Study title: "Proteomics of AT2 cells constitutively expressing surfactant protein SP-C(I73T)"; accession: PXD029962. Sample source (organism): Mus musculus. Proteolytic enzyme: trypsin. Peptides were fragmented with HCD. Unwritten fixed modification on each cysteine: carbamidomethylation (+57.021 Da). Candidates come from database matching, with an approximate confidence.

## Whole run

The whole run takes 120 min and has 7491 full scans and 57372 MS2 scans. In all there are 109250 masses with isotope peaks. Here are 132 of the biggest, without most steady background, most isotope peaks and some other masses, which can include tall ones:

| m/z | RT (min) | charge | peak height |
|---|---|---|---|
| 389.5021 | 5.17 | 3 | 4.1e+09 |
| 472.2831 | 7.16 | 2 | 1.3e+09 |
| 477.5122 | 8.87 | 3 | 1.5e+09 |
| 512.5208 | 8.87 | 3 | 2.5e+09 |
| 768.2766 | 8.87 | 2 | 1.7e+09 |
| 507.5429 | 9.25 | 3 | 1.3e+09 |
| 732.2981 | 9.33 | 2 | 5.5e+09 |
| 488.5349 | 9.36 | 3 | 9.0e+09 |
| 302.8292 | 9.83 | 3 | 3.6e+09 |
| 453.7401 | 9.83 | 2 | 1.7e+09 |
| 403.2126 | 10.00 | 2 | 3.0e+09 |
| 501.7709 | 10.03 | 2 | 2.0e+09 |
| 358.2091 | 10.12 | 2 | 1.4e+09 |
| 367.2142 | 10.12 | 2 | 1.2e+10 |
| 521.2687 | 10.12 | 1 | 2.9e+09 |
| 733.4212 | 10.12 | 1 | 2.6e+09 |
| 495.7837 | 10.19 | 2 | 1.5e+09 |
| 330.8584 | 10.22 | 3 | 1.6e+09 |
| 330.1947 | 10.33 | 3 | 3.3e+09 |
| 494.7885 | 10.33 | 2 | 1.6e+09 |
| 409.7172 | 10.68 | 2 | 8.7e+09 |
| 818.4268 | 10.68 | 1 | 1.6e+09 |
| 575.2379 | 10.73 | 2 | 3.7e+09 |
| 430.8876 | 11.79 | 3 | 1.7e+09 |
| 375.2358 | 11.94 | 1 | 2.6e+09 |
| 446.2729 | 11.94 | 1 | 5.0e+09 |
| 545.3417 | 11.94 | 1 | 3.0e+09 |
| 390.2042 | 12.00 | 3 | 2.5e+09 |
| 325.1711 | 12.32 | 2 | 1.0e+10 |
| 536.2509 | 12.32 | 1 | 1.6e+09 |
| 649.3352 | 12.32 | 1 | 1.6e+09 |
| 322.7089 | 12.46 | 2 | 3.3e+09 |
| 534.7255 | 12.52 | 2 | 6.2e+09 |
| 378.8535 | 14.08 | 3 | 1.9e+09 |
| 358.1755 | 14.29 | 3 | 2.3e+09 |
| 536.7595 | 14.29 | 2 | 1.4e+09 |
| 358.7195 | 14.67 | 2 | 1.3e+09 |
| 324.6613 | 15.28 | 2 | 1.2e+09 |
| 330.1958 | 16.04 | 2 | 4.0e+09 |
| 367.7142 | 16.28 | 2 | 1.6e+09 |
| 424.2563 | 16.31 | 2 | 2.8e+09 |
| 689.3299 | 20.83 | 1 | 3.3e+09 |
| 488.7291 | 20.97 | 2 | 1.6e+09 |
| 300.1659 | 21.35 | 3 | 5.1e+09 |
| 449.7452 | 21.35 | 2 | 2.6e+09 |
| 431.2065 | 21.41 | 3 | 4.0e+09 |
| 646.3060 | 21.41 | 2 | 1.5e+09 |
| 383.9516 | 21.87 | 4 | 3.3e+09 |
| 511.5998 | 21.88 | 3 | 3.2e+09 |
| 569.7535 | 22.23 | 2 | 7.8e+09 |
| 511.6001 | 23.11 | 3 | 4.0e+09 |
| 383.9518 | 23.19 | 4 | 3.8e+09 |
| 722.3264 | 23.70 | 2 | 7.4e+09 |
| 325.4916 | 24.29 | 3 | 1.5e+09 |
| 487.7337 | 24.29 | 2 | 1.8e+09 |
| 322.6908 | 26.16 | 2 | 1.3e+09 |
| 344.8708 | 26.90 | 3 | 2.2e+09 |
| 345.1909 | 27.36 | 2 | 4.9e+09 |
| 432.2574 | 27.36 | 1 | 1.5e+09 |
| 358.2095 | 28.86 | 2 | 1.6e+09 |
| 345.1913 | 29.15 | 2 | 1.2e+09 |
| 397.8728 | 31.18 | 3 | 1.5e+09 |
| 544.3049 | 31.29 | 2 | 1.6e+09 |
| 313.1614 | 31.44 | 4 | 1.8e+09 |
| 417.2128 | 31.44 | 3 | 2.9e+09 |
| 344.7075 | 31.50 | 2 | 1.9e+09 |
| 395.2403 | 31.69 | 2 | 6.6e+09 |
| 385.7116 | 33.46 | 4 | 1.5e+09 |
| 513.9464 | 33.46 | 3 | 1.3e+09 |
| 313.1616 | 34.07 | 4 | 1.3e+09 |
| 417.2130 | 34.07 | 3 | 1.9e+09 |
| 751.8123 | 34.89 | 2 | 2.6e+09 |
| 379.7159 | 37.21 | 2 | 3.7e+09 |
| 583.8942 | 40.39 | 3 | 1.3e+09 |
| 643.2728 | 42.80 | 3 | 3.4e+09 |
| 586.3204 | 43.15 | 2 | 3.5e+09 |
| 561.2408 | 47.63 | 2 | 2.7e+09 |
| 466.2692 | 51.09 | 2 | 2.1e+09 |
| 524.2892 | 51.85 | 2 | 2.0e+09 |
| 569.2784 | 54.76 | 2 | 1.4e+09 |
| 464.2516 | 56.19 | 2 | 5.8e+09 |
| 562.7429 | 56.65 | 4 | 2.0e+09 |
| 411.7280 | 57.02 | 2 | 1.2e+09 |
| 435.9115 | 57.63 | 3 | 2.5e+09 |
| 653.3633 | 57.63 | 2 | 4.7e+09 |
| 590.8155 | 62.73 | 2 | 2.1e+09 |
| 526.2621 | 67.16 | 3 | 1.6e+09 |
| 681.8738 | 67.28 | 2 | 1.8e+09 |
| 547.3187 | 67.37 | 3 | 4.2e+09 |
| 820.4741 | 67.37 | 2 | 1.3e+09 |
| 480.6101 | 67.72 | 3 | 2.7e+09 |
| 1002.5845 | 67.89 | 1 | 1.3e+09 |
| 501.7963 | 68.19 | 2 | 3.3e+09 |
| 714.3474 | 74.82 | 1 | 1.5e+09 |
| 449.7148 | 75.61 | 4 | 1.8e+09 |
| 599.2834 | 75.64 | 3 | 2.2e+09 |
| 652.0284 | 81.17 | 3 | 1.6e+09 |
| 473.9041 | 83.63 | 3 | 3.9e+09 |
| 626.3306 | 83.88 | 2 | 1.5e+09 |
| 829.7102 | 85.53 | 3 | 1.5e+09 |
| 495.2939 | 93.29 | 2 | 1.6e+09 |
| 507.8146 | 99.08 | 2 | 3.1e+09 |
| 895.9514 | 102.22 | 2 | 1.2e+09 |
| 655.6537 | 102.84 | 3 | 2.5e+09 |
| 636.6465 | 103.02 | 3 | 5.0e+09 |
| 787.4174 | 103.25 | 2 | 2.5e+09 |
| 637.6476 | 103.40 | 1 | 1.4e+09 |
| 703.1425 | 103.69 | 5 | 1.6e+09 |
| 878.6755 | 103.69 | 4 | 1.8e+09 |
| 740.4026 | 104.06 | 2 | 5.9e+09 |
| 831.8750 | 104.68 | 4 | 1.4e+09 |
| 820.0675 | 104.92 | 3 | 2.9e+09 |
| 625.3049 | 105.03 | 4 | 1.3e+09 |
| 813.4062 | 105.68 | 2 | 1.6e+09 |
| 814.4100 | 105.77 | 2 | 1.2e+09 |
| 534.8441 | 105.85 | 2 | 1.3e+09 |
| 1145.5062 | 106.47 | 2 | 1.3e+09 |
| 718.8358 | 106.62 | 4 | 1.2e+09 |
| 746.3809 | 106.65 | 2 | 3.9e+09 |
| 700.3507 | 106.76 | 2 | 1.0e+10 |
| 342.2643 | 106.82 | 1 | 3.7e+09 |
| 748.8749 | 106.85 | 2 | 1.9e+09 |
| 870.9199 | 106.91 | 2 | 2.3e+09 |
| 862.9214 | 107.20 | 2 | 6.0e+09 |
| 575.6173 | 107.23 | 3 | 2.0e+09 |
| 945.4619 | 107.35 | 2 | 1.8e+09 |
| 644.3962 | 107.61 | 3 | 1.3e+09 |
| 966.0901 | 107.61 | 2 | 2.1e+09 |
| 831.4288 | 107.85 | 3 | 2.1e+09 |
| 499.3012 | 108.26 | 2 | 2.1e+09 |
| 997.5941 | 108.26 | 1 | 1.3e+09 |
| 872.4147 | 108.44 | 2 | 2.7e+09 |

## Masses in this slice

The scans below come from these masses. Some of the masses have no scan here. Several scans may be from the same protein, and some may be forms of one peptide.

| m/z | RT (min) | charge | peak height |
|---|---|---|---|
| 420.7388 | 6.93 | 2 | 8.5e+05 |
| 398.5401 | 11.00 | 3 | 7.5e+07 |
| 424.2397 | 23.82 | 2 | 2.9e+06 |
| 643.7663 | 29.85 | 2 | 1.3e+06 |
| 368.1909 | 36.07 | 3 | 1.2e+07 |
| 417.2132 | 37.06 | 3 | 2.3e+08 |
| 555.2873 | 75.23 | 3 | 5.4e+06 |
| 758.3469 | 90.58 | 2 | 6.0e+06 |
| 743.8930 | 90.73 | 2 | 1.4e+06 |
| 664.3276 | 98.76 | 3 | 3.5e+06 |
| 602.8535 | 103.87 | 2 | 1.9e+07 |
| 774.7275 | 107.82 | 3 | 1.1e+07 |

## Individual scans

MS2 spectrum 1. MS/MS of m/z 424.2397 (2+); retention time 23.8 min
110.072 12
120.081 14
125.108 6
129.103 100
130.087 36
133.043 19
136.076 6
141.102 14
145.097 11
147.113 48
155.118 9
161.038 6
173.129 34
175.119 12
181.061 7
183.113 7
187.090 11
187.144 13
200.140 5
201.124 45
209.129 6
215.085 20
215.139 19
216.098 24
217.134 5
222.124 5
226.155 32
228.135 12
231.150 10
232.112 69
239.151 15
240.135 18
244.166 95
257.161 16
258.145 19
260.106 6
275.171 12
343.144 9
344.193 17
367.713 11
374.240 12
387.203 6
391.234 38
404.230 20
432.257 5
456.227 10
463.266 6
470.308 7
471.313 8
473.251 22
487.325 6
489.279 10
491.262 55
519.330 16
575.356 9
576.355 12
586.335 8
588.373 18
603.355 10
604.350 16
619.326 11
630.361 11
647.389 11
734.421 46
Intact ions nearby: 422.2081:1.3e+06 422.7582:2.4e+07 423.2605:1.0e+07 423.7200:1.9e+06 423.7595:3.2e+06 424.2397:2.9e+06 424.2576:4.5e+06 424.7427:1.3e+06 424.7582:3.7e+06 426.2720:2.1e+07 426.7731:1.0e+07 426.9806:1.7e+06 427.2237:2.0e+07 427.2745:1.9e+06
Best match: CVTLVQK, probability 0.99
Source protein: Transportin-2 (Tnpo2, Q99LG2)
Assigned peaks:
m/z 129.103: y1-H2O
m/z 130.087: y1-NH3
m/z 133.043: a1
m/z 147.113: y1
m/z 232.112: a2
m/z 244.166: y4++
m/z 257.161: y2-H2O
m/z 258.145: y2-NH3
m/z 260.106: b2
m/z 275.171: y2
m/z 343.144: b3-H2O
m/z 374.240: y3
m/z 456.227: b4-H2O
m/z 487.325: y4
m/z 588.373: y5
Probable second peptide in the scan: LSQKFPK (2+, m/z 424.26): b2 201.124, y3 391.234, y4 519.330, b5 604.350, y5 647.389, y6 734.421

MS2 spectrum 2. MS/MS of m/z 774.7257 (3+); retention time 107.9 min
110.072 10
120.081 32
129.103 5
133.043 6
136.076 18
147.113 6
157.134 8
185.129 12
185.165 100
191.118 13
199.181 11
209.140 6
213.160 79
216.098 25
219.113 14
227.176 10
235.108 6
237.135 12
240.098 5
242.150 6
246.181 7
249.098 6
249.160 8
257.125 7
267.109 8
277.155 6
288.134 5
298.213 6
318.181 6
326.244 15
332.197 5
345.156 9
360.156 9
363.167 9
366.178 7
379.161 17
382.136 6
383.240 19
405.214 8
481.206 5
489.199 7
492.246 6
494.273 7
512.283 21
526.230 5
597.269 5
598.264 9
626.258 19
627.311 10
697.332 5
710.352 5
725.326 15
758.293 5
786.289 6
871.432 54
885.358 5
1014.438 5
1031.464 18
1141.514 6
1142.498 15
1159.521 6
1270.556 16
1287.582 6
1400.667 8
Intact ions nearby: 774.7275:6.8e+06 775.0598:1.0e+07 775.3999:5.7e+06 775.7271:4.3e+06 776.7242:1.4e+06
Best match: VLIAFSQYLQQCPFDEHVK, probability 0.99
Source protein: Albumin (ALB, P02769, Bos taurus), a common contaminant
Assigned peaks:
m/z 110.072: immonium H
m/z 120.081: immonium F
m/z 129.103: y1-H2O
m/z 133.043: immonium C(cam)
m/z 136.076: immonium Y
m/z 147.113: y1
m/z 157.134: int(IA-CO)
m/z 185.129: int(IA)
m/z 185.165: a2
m/z 191.118: int(AF-CO)
m/z 199.181: int(LI-CO)
m/z 209.140: int(HV-CO)
m/z 213.160: b2
m/z 216.098: int(SQ)
m/z 219.113: int(AF)
m/z 227.176: int(LI)
m/z 235.108: int(FS)
m/z 237.135: int(HV)
m/z 242.150: int(LQ)
m/z 246.181: y2
m/z 249.098: int(EH-H2O)
m/z 249.160: int(YL-CO)
m/z 257.125: int(QQ)
m/z 267.109: int(EH)
m/z 277.155: int(YL)
m/z 298.213: int(LIA)
m/z 326.244: b3
m/z 332.197: int(IAF)
m/z 345.156: int(FSQ-H2O)
m/z 360.156: int(PFD)
m/z 363.167: int(FSQ)
m/z 366.178: int(EHV)
m/z 379.161: int(SQY)
m/z 382.136: int(DEH)
m/z 383.240: y3
m/z 405.214: int(QYL)
m/z 481.206: int(DEHV)
m/z 489.199: int(PFDE)
m/z 492.246: int(SQYL)
m/z 494.273: y4-H2O
m/z 512.283: y4
m/z 526.230: int(FSQY)
m/z 626.258: int(PFDEH)
m/z 627.311: y5
m/z 725.326: int(PFDEHV)
m/z 871.432: y7
m/z 1014.438: y8-NH3
m/z 1031.464: y8
m/z 1141.514: y9-H2O
m/z 1142.498: y9-NH3
m/z 1159.521: y9
m/z 1270.556: y10-NH3
m/z 1287.582: y10
m/z 1400.667: y11

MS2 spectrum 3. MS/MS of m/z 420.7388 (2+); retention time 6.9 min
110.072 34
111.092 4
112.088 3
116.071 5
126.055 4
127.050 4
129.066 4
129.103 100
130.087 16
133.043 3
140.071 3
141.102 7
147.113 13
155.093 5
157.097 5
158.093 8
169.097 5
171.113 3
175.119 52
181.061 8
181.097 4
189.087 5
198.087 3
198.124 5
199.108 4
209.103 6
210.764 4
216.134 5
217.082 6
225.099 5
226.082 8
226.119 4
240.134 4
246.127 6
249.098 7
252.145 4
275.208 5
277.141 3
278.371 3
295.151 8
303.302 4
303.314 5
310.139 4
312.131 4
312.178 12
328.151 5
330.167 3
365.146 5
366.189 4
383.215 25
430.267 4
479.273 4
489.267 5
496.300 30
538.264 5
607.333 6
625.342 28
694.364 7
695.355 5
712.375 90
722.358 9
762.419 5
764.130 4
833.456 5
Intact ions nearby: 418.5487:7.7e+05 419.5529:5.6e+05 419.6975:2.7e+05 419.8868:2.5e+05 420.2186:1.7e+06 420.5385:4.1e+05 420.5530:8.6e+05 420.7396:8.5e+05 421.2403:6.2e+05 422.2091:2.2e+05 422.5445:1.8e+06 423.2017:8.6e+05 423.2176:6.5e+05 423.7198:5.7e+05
Best match: KSEIAHR, probability 0.99
Source protein: Albumin (ALB, P02769, Bos taurus), a common contaminant
Assigned peaks:
m/z 110.072: immonium H
m/z 112.088: immonium R-NH3
m/z 158.093: y1-NH3
m/z 175.119: y1
m/z 189.087: int(SE-CO)
m/z 198.124: b2-H2O
m/z 199.108: b2-NH3
m/z 209.103: int(AH)
m/z 216.134: b2
m/z 217.082: int(SE)
m/z 295.151: y2-NH3
m/z 312.178: y2
m/z 328.151: b3-NH3
m/z 330.167: int(SEI)
m/z 366.189: y3-NH3
m/z 383.215: y3
m/z 479.273: y4-NH3
m/z 496.300: y4
m/z 607.333: y5-H2O
m/z 625.342: y5
m/z 694.364: y6-H2O
m/z 695.355: y6-NH3
m/z 712.375: y6

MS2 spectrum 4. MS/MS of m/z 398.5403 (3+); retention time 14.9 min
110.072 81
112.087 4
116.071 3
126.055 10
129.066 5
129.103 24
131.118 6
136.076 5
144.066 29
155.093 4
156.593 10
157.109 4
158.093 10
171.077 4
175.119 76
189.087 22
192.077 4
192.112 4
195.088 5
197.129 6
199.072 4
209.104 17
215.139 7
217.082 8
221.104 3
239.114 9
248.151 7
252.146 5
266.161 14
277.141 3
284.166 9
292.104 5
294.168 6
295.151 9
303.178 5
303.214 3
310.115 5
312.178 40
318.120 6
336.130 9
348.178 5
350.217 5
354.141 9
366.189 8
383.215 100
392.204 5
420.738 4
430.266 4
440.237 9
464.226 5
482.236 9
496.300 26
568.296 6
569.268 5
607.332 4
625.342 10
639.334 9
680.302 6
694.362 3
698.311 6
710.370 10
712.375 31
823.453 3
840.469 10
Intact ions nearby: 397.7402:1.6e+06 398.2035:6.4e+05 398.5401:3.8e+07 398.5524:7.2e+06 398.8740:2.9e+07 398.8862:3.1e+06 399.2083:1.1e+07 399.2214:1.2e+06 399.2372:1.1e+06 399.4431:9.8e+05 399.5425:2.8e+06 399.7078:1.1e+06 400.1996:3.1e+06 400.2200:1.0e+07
Compared with scan 3, the neutral mass is about 353.14 Da heavier. The peaks in common include that scan's y1, y2, y3, y4, y5 and y6. Moved by the same mass: that scan's b2 to 569.268 (b5 here).
Best match: DTHKSEIAHR, probability 0.99
Source protein: Albumin (ALB, P02769, Bos taurus), a common contaminant
Assigned peaks:
m/z 110.072: immonium H
m/z 112.087: immonium R-NH3
m/z 156.593: y2++
m/z 157.109: y1-H2O
m/z 158.093: y1-NH3
m/z 175.119: y1
m/z 189.087: a2
m/z 192.112: y3++
m/z 199.072: b2-H2O
m/z 209.104: int(AH)
m/z 217.082: b2
m/z 221.104: int(TH-H2O)
m/z 239.114: int(TH)
m/z 266.161: int(HK)
m/z 294.168: y2-H2O
m/z 295.151: y2-NH3
m/z 312.178: y2
m/z 336.130: b3-H2O
m/z 348.178: y6-NH3++
m/z 354.141: b3
m/z 366.189: y3-NH3
m/z 383.215: y3
m/z 420.738: y7++
m/z 464.226: b4-H2O
m/z 482.236: b4
m/z 496.300: y4
m/z 569.268: b5
m/z 607.332: y5-H2O
m/z 625.342: y5
m/z 680.302: b6-H2O
m/z 694.362: y6-H2O
m/z 698.311: b6
m/z 712.375: y6
m/z 840.469: y7

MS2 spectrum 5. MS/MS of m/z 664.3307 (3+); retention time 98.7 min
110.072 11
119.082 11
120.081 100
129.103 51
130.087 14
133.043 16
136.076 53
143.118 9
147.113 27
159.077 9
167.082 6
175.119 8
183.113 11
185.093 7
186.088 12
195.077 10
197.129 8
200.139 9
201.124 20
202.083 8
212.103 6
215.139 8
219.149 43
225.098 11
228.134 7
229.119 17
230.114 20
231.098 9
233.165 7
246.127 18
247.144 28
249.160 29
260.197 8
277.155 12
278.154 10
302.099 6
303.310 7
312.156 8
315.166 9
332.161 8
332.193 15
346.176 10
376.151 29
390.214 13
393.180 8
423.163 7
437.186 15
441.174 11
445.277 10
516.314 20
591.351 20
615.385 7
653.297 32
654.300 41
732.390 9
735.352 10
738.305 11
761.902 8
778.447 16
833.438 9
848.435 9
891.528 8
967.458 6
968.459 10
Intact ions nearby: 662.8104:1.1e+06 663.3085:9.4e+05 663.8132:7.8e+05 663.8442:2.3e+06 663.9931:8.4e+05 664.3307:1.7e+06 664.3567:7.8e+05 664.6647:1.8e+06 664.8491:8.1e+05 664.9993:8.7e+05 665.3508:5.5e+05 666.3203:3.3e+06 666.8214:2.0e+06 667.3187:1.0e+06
Best match: VELNVSCNNLLDADVTSK, probability 0.60
Source protein: Copine-3 (Cpne3, Q8BT60), if the peptide is right
Assigned peaks:
m/z 129.103: y1-H2O
m/z 130.087: y1-NH3
m/z 133.043: immonium C(cam)
m/z 147.113: y1
m/z 201.124: a2
m/z 229.119: b2
m/z 735.352: y7
m/z 848.435: y8

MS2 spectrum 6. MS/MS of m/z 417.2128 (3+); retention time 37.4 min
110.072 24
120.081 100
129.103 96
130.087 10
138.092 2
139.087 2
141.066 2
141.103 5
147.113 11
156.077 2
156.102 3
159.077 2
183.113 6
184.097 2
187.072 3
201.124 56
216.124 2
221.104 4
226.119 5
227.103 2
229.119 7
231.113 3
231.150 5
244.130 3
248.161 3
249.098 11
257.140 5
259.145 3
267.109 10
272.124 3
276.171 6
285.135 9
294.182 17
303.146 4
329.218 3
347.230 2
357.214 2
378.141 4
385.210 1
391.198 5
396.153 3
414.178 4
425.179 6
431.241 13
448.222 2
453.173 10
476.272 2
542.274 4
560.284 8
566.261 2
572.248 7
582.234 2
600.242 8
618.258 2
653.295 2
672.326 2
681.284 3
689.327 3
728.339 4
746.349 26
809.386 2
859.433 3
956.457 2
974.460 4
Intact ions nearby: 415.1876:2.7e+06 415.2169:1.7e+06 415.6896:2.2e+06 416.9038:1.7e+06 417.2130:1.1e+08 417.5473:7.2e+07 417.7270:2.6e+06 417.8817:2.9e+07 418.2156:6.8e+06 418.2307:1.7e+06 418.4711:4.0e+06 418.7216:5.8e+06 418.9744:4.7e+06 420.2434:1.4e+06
Best match: FKDLGEEHFK, probability 0.99
Source protein: Albumin (ALB, P02769, Bos taurus), a common contaminant
Assigned peaks:
m/z 110.072: immonium H
m/z 120.081: immonium F
m/z 129.103: y1-H2O
m/z 130.087: y1-NH3
m/z 147.113: y1
m/z 159.077: int(GE-CO)
m/z 187.072: int(GE)
m/z 201.124: int(DL-CO)
m/z 216.124: y3++
m/z 229.119: int(DL)
m/z 244.130: b4-NH3++
m/z 249.098: int(EH-H2O)
m/z 257.140: int(HF-CO)
m/z 259.145: b2-NH3
m/z 267.109: int(EH)
m/z 276.171: b2
m/z 285.135: int(HF)
m/z 294.182: y2
m/z 357.214: int(KDL)
m/z 378.141: int(EEH-H2O)
m/z 391.198: b3
m/z 396.153: int(EEH)
m/z 414.178: int(EHF)
m/z 431.241: y3
m/z 453.173: int(GEEH)
m/z 542.274: y4-H2O
m/z 560.284: y4
m/z 689.327: y5
m/z 728.339: y6-H2O
m/z 746.349: y6
m/z 859.433: y7
m/z 956.457: b8
m/z 974.460: y8

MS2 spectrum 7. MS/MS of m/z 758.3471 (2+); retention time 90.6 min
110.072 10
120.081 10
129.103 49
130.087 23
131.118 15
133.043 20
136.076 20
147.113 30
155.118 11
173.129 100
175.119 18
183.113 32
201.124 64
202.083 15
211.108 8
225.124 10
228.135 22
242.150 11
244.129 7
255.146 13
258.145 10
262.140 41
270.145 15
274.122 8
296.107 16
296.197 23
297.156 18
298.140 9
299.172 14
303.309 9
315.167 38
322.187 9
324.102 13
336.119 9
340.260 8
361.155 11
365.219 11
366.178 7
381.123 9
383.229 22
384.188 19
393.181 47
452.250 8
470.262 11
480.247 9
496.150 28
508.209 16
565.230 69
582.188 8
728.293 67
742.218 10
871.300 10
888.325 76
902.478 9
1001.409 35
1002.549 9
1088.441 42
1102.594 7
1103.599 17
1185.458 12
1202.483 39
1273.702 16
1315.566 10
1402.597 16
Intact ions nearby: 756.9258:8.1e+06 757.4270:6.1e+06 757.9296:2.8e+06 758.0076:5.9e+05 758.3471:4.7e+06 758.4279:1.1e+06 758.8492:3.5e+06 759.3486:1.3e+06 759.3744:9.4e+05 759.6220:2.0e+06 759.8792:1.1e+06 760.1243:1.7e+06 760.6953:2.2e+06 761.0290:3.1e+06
Best match: ISLNSLCYGDMDK, probability 0.99
Source protein: Copine-3 (Cpne3, Q8BT60)
Assigned peaks:
m/z 129.103: y1-H2O
m/z 130.087: y1-NH3
m/z 133.043: immonium C(cam)
m/z 136.076: immonium Y
m/z 147.113: y1
m/z 173.129: a2
m/z 183.113: b2-H2O
m/z 201.124: b2
m/z 202.083: int(NS)
m/z 228.135: int(LN)
m/z 244.129: y2-H2O
m/z 262.140: y2
m/z 274.122: int(LC)
m/z 296.107: int(CY-CO)
m/z 296.197: b3-H2O
m/z 297.156: int(SLN-H2O)
m/z 315.167: int(SLN)
m/z 324.102: int(CY)
m/z 336.119: int(YGD)
m/z 361.155: int(SLC)
m/z 381.123: int(CYG)
m/z 393.181: y3
m/z 496.150: int(CYGD)
m/z 508.209: y4
m/z 565.230: y5
m/z 728.293: y6
m/z 871.300: y7-NH3
m/z 888.325: y7
m/z 1001.409: y8
m/z 1088.441: y9
m/z 1185.458: y10-NH3
m/z 1202.483: y10
m/z 1315.566: y11
m/z 1402.597: y12

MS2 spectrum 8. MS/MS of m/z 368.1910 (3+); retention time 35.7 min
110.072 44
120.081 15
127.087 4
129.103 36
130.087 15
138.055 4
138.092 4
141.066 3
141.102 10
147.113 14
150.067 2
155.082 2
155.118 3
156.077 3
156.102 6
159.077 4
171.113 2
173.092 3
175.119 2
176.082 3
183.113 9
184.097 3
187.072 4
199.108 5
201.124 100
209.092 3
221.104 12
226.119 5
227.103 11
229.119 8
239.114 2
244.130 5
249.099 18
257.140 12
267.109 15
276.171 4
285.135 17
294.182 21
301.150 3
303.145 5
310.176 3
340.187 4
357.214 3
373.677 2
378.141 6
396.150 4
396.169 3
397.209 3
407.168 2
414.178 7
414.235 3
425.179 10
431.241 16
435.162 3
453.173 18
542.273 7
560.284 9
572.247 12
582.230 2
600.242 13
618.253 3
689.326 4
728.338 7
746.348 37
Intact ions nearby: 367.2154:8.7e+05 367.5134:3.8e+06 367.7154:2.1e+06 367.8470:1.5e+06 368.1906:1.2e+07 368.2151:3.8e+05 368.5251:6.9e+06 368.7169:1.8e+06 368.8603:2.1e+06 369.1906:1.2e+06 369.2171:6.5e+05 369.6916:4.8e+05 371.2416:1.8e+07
Compared with scan 6, this peptide measures about 147.07 Da lighter. The peaks in common include scan 6's y1, y2, y3, y4, y5 and y6. Shifted by that mass: scan 6's b3 to 244.130 (b2 here).
Best match: KDLGEEHFK, probability 0.99
Source protein: Albumin (ALB, P02769, Bos taurus), a common contaminant
Assigned peaks:
m/z 110.072: immonium H
m/z 120.081: immonium F
m/z 129.103: y1-H2O
m/z 130.087: y1-NH3
m/z 147.113: y1
m/z 199.108: b4-NH3++
m/z 226.119: b2-H2O
m/z 227.103: b2-NH3
m/z 244.130: b2
m/z 276.171: y2-H2O
m/z 294.182: y2
m/z 340.187: b3-NH3
m/z 357.214: b3
m/z 373.677: y6++
m/z 378.141: int(EEH-H2O)
m/z 396.150: int(EEH)
m/z 396.169: int(EHF-H2O)
m/z 397.209: b4-NH3
m/z 414.178: int(EHF)
m/z 414.235: b4
m/z 431.241: y3
m/z 453.173: int(GEEH)
m/z 542.273: y4-H2O
m/z 560.284: y4
m/z 689.326: y5
m/z 728.338: y6-H2O
m/z 746.348: y6

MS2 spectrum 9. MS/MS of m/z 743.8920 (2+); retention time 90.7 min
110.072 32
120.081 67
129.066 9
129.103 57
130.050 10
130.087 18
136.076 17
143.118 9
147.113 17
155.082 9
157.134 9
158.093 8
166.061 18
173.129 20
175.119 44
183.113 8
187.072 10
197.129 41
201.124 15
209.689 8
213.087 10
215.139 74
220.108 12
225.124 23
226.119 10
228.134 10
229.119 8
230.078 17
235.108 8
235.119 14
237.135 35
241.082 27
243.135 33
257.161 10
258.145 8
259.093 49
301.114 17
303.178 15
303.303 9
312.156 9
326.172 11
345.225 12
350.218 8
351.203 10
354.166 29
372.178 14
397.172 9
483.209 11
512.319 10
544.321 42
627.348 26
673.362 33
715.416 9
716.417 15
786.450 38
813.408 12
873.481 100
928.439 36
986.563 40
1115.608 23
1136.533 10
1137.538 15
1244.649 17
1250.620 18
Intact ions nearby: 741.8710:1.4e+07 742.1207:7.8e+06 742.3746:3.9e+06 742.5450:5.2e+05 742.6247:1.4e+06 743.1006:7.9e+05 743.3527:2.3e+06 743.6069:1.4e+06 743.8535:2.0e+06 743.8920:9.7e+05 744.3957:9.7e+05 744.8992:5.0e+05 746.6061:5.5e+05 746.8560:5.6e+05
Best match: ELEELSLEAQGIR, probability 0.99
Source protein: Eukaryotic translation initiation factor 5B (Eif5b, Q05D44)
Assigned peaks:
m/z 158.093: y1-NH3
m/z 175.119: y1
m/z 215.139: a2
m/z 225.124: b2-H2O
m/z 243.135: b2
m/z 345.225: y3
m/z 354.166: b3-H2O
m/z 372.178: b3
m/z 483.209: b4-H2O
m/z 544.321: y5
m/z 673.362: y6
m/z 786.450: y7
m/z 873.481: y8
m/z 986.563: y9
m/z 1115.608: y10
m/z 1244.649: y11

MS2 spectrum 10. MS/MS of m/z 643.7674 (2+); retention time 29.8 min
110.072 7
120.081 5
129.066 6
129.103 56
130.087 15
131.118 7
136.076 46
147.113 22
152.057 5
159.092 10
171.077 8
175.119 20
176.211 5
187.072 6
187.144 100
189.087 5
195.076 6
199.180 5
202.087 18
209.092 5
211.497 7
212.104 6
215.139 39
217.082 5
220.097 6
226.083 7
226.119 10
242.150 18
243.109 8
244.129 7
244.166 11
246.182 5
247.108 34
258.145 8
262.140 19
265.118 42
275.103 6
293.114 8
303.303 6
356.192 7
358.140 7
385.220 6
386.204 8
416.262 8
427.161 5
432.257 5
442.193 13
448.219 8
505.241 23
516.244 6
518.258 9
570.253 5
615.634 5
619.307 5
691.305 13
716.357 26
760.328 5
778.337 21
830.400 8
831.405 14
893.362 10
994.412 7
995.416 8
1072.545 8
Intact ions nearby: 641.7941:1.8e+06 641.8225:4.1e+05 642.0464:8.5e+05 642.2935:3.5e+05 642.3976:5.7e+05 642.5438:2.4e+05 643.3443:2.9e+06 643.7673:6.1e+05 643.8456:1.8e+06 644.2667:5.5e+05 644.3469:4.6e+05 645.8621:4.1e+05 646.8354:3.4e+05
Best match: EYTDSGEGWDK, probability 0.99
Source protein: Uncharacterized protein (1810009N02Rik, Q9D927)
Assigned peaks:
m/z 129.103: y1-H2O
m/z 130.087: y1-NH3
m/z 136.076: immonium Y
m/z 147.113: y1
m/z 159.092: immonium W
m/z 244.129: y2-H2O
m/z 262.140: y2
m/z 265.118: a2
m/z 275.103: b2-H2O
m/z 293.114: b2
m/z 448.219: y3
m/z 505.241: y4
m/z 691.305: y6
m/z 760.328: y7-H2O
m/z 778.337: y7
m/z 893.362: y8
m/z 994.412: y9
m/z 995.416: y9 13C

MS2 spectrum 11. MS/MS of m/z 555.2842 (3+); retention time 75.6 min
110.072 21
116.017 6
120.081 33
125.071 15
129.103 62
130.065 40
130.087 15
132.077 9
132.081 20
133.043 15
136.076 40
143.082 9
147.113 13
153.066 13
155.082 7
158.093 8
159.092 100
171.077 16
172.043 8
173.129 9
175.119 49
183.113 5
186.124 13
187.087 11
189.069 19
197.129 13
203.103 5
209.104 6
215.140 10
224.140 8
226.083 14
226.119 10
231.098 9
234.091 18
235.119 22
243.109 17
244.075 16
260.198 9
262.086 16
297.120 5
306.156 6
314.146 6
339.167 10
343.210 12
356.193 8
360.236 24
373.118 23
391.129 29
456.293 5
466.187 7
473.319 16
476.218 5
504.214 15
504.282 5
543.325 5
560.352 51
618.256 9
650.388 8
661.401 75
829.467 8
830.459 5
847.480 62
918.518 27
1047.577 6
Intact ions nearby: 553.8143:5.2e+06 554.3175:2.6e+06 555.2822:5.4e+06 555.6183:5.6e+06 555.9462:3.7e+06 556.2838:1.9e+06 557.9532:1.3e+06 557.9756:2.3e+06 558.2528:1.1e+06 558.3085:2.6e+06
Best match: CTELNQAWTSLGKR, probability 0.90
Source protein: Spectrin alpha chain, non-erythrocytic 1 (Sptan1, P16546)
Assigned peaks:
m/z 133.043: a1
m/z 158.093: y1-NH3
m/z 159.092: immonium W
m/z 175.119: y1
m/z 186.124: int(GK)
m/z 203.103: int(TE-CO)
m/z 231.098: int(TE)
m/z 234.091: a2
m/z 243.109: int(NQ)
m/z 244.075: b2-H2O
m/z 262.086: b2
m/z 314.146: int(NQA)
m/z 343.210: y3-NH3
m/z 356.193: int(LNQ)
m/z 360.236: y3
m/z 373.118: b3-H2O
m/z 391.129: b3
m/z 456.293: y4-NH3
m/z 473.319: y4
m/z 476.218: a4
m/z 504.214: b4
m/z 543.325: y5-NH3
m/z 560.352: y5
m/z 618.256: b5
m/z 661.401: y6
m/z 829.467: y7-H2O
m/z 830.459: y7-NH3
m/z 847.480: y7
m/z 918.518: y8

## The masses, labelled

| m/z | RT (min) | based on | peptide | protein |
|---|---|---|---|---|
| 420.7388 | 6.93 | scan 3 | KSEIAHR | ALB of Bos taurus, a contaminant |
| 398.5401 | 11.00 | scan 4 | DTHKSEIAHR | ALB of Bos taurus, a contaminant |
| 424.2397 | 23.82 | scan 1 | CVTLVQK | Tnpo2 |
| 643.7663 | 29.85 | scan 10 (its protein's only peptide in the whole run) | EYTDSGEGWDK | Uncharacterized protein (Q9D927) (rests on one peptide) |
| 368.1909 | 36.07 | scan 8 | KDLGEEHFK | ALB of Bos taurus, a contaminant |
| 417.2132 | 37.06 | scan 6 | FKDLGEEHFK | ALB of Bos taurus, a contaminant |
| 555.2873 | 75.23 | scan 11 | CTELNQAWTSLGKR | Sptan1 |
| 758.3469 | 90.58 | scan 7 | ISLNSLCYGDMDK | Cpne3 |
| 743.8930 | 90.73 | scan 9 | ELEELSLEAQGIR | Eif5b |
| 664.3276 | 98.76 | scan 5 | VELNVSCNNLLDADVTSK (uncertain) | Cpne3, if the peptide is right |
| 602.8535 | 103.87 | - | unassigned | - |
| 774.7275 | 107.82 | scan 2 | VLIAFSQYLQQCPFDEHVK | ALB of Bos taurus, a contaminant |

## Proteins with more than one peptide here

- Scans 2, 3, 4, 6 and 8: 5 peptides of Albumin (ALB, P02769, Bos taurus), a common contaminant. These scans cover residues 25-44 and 47-65 of its 607 residues.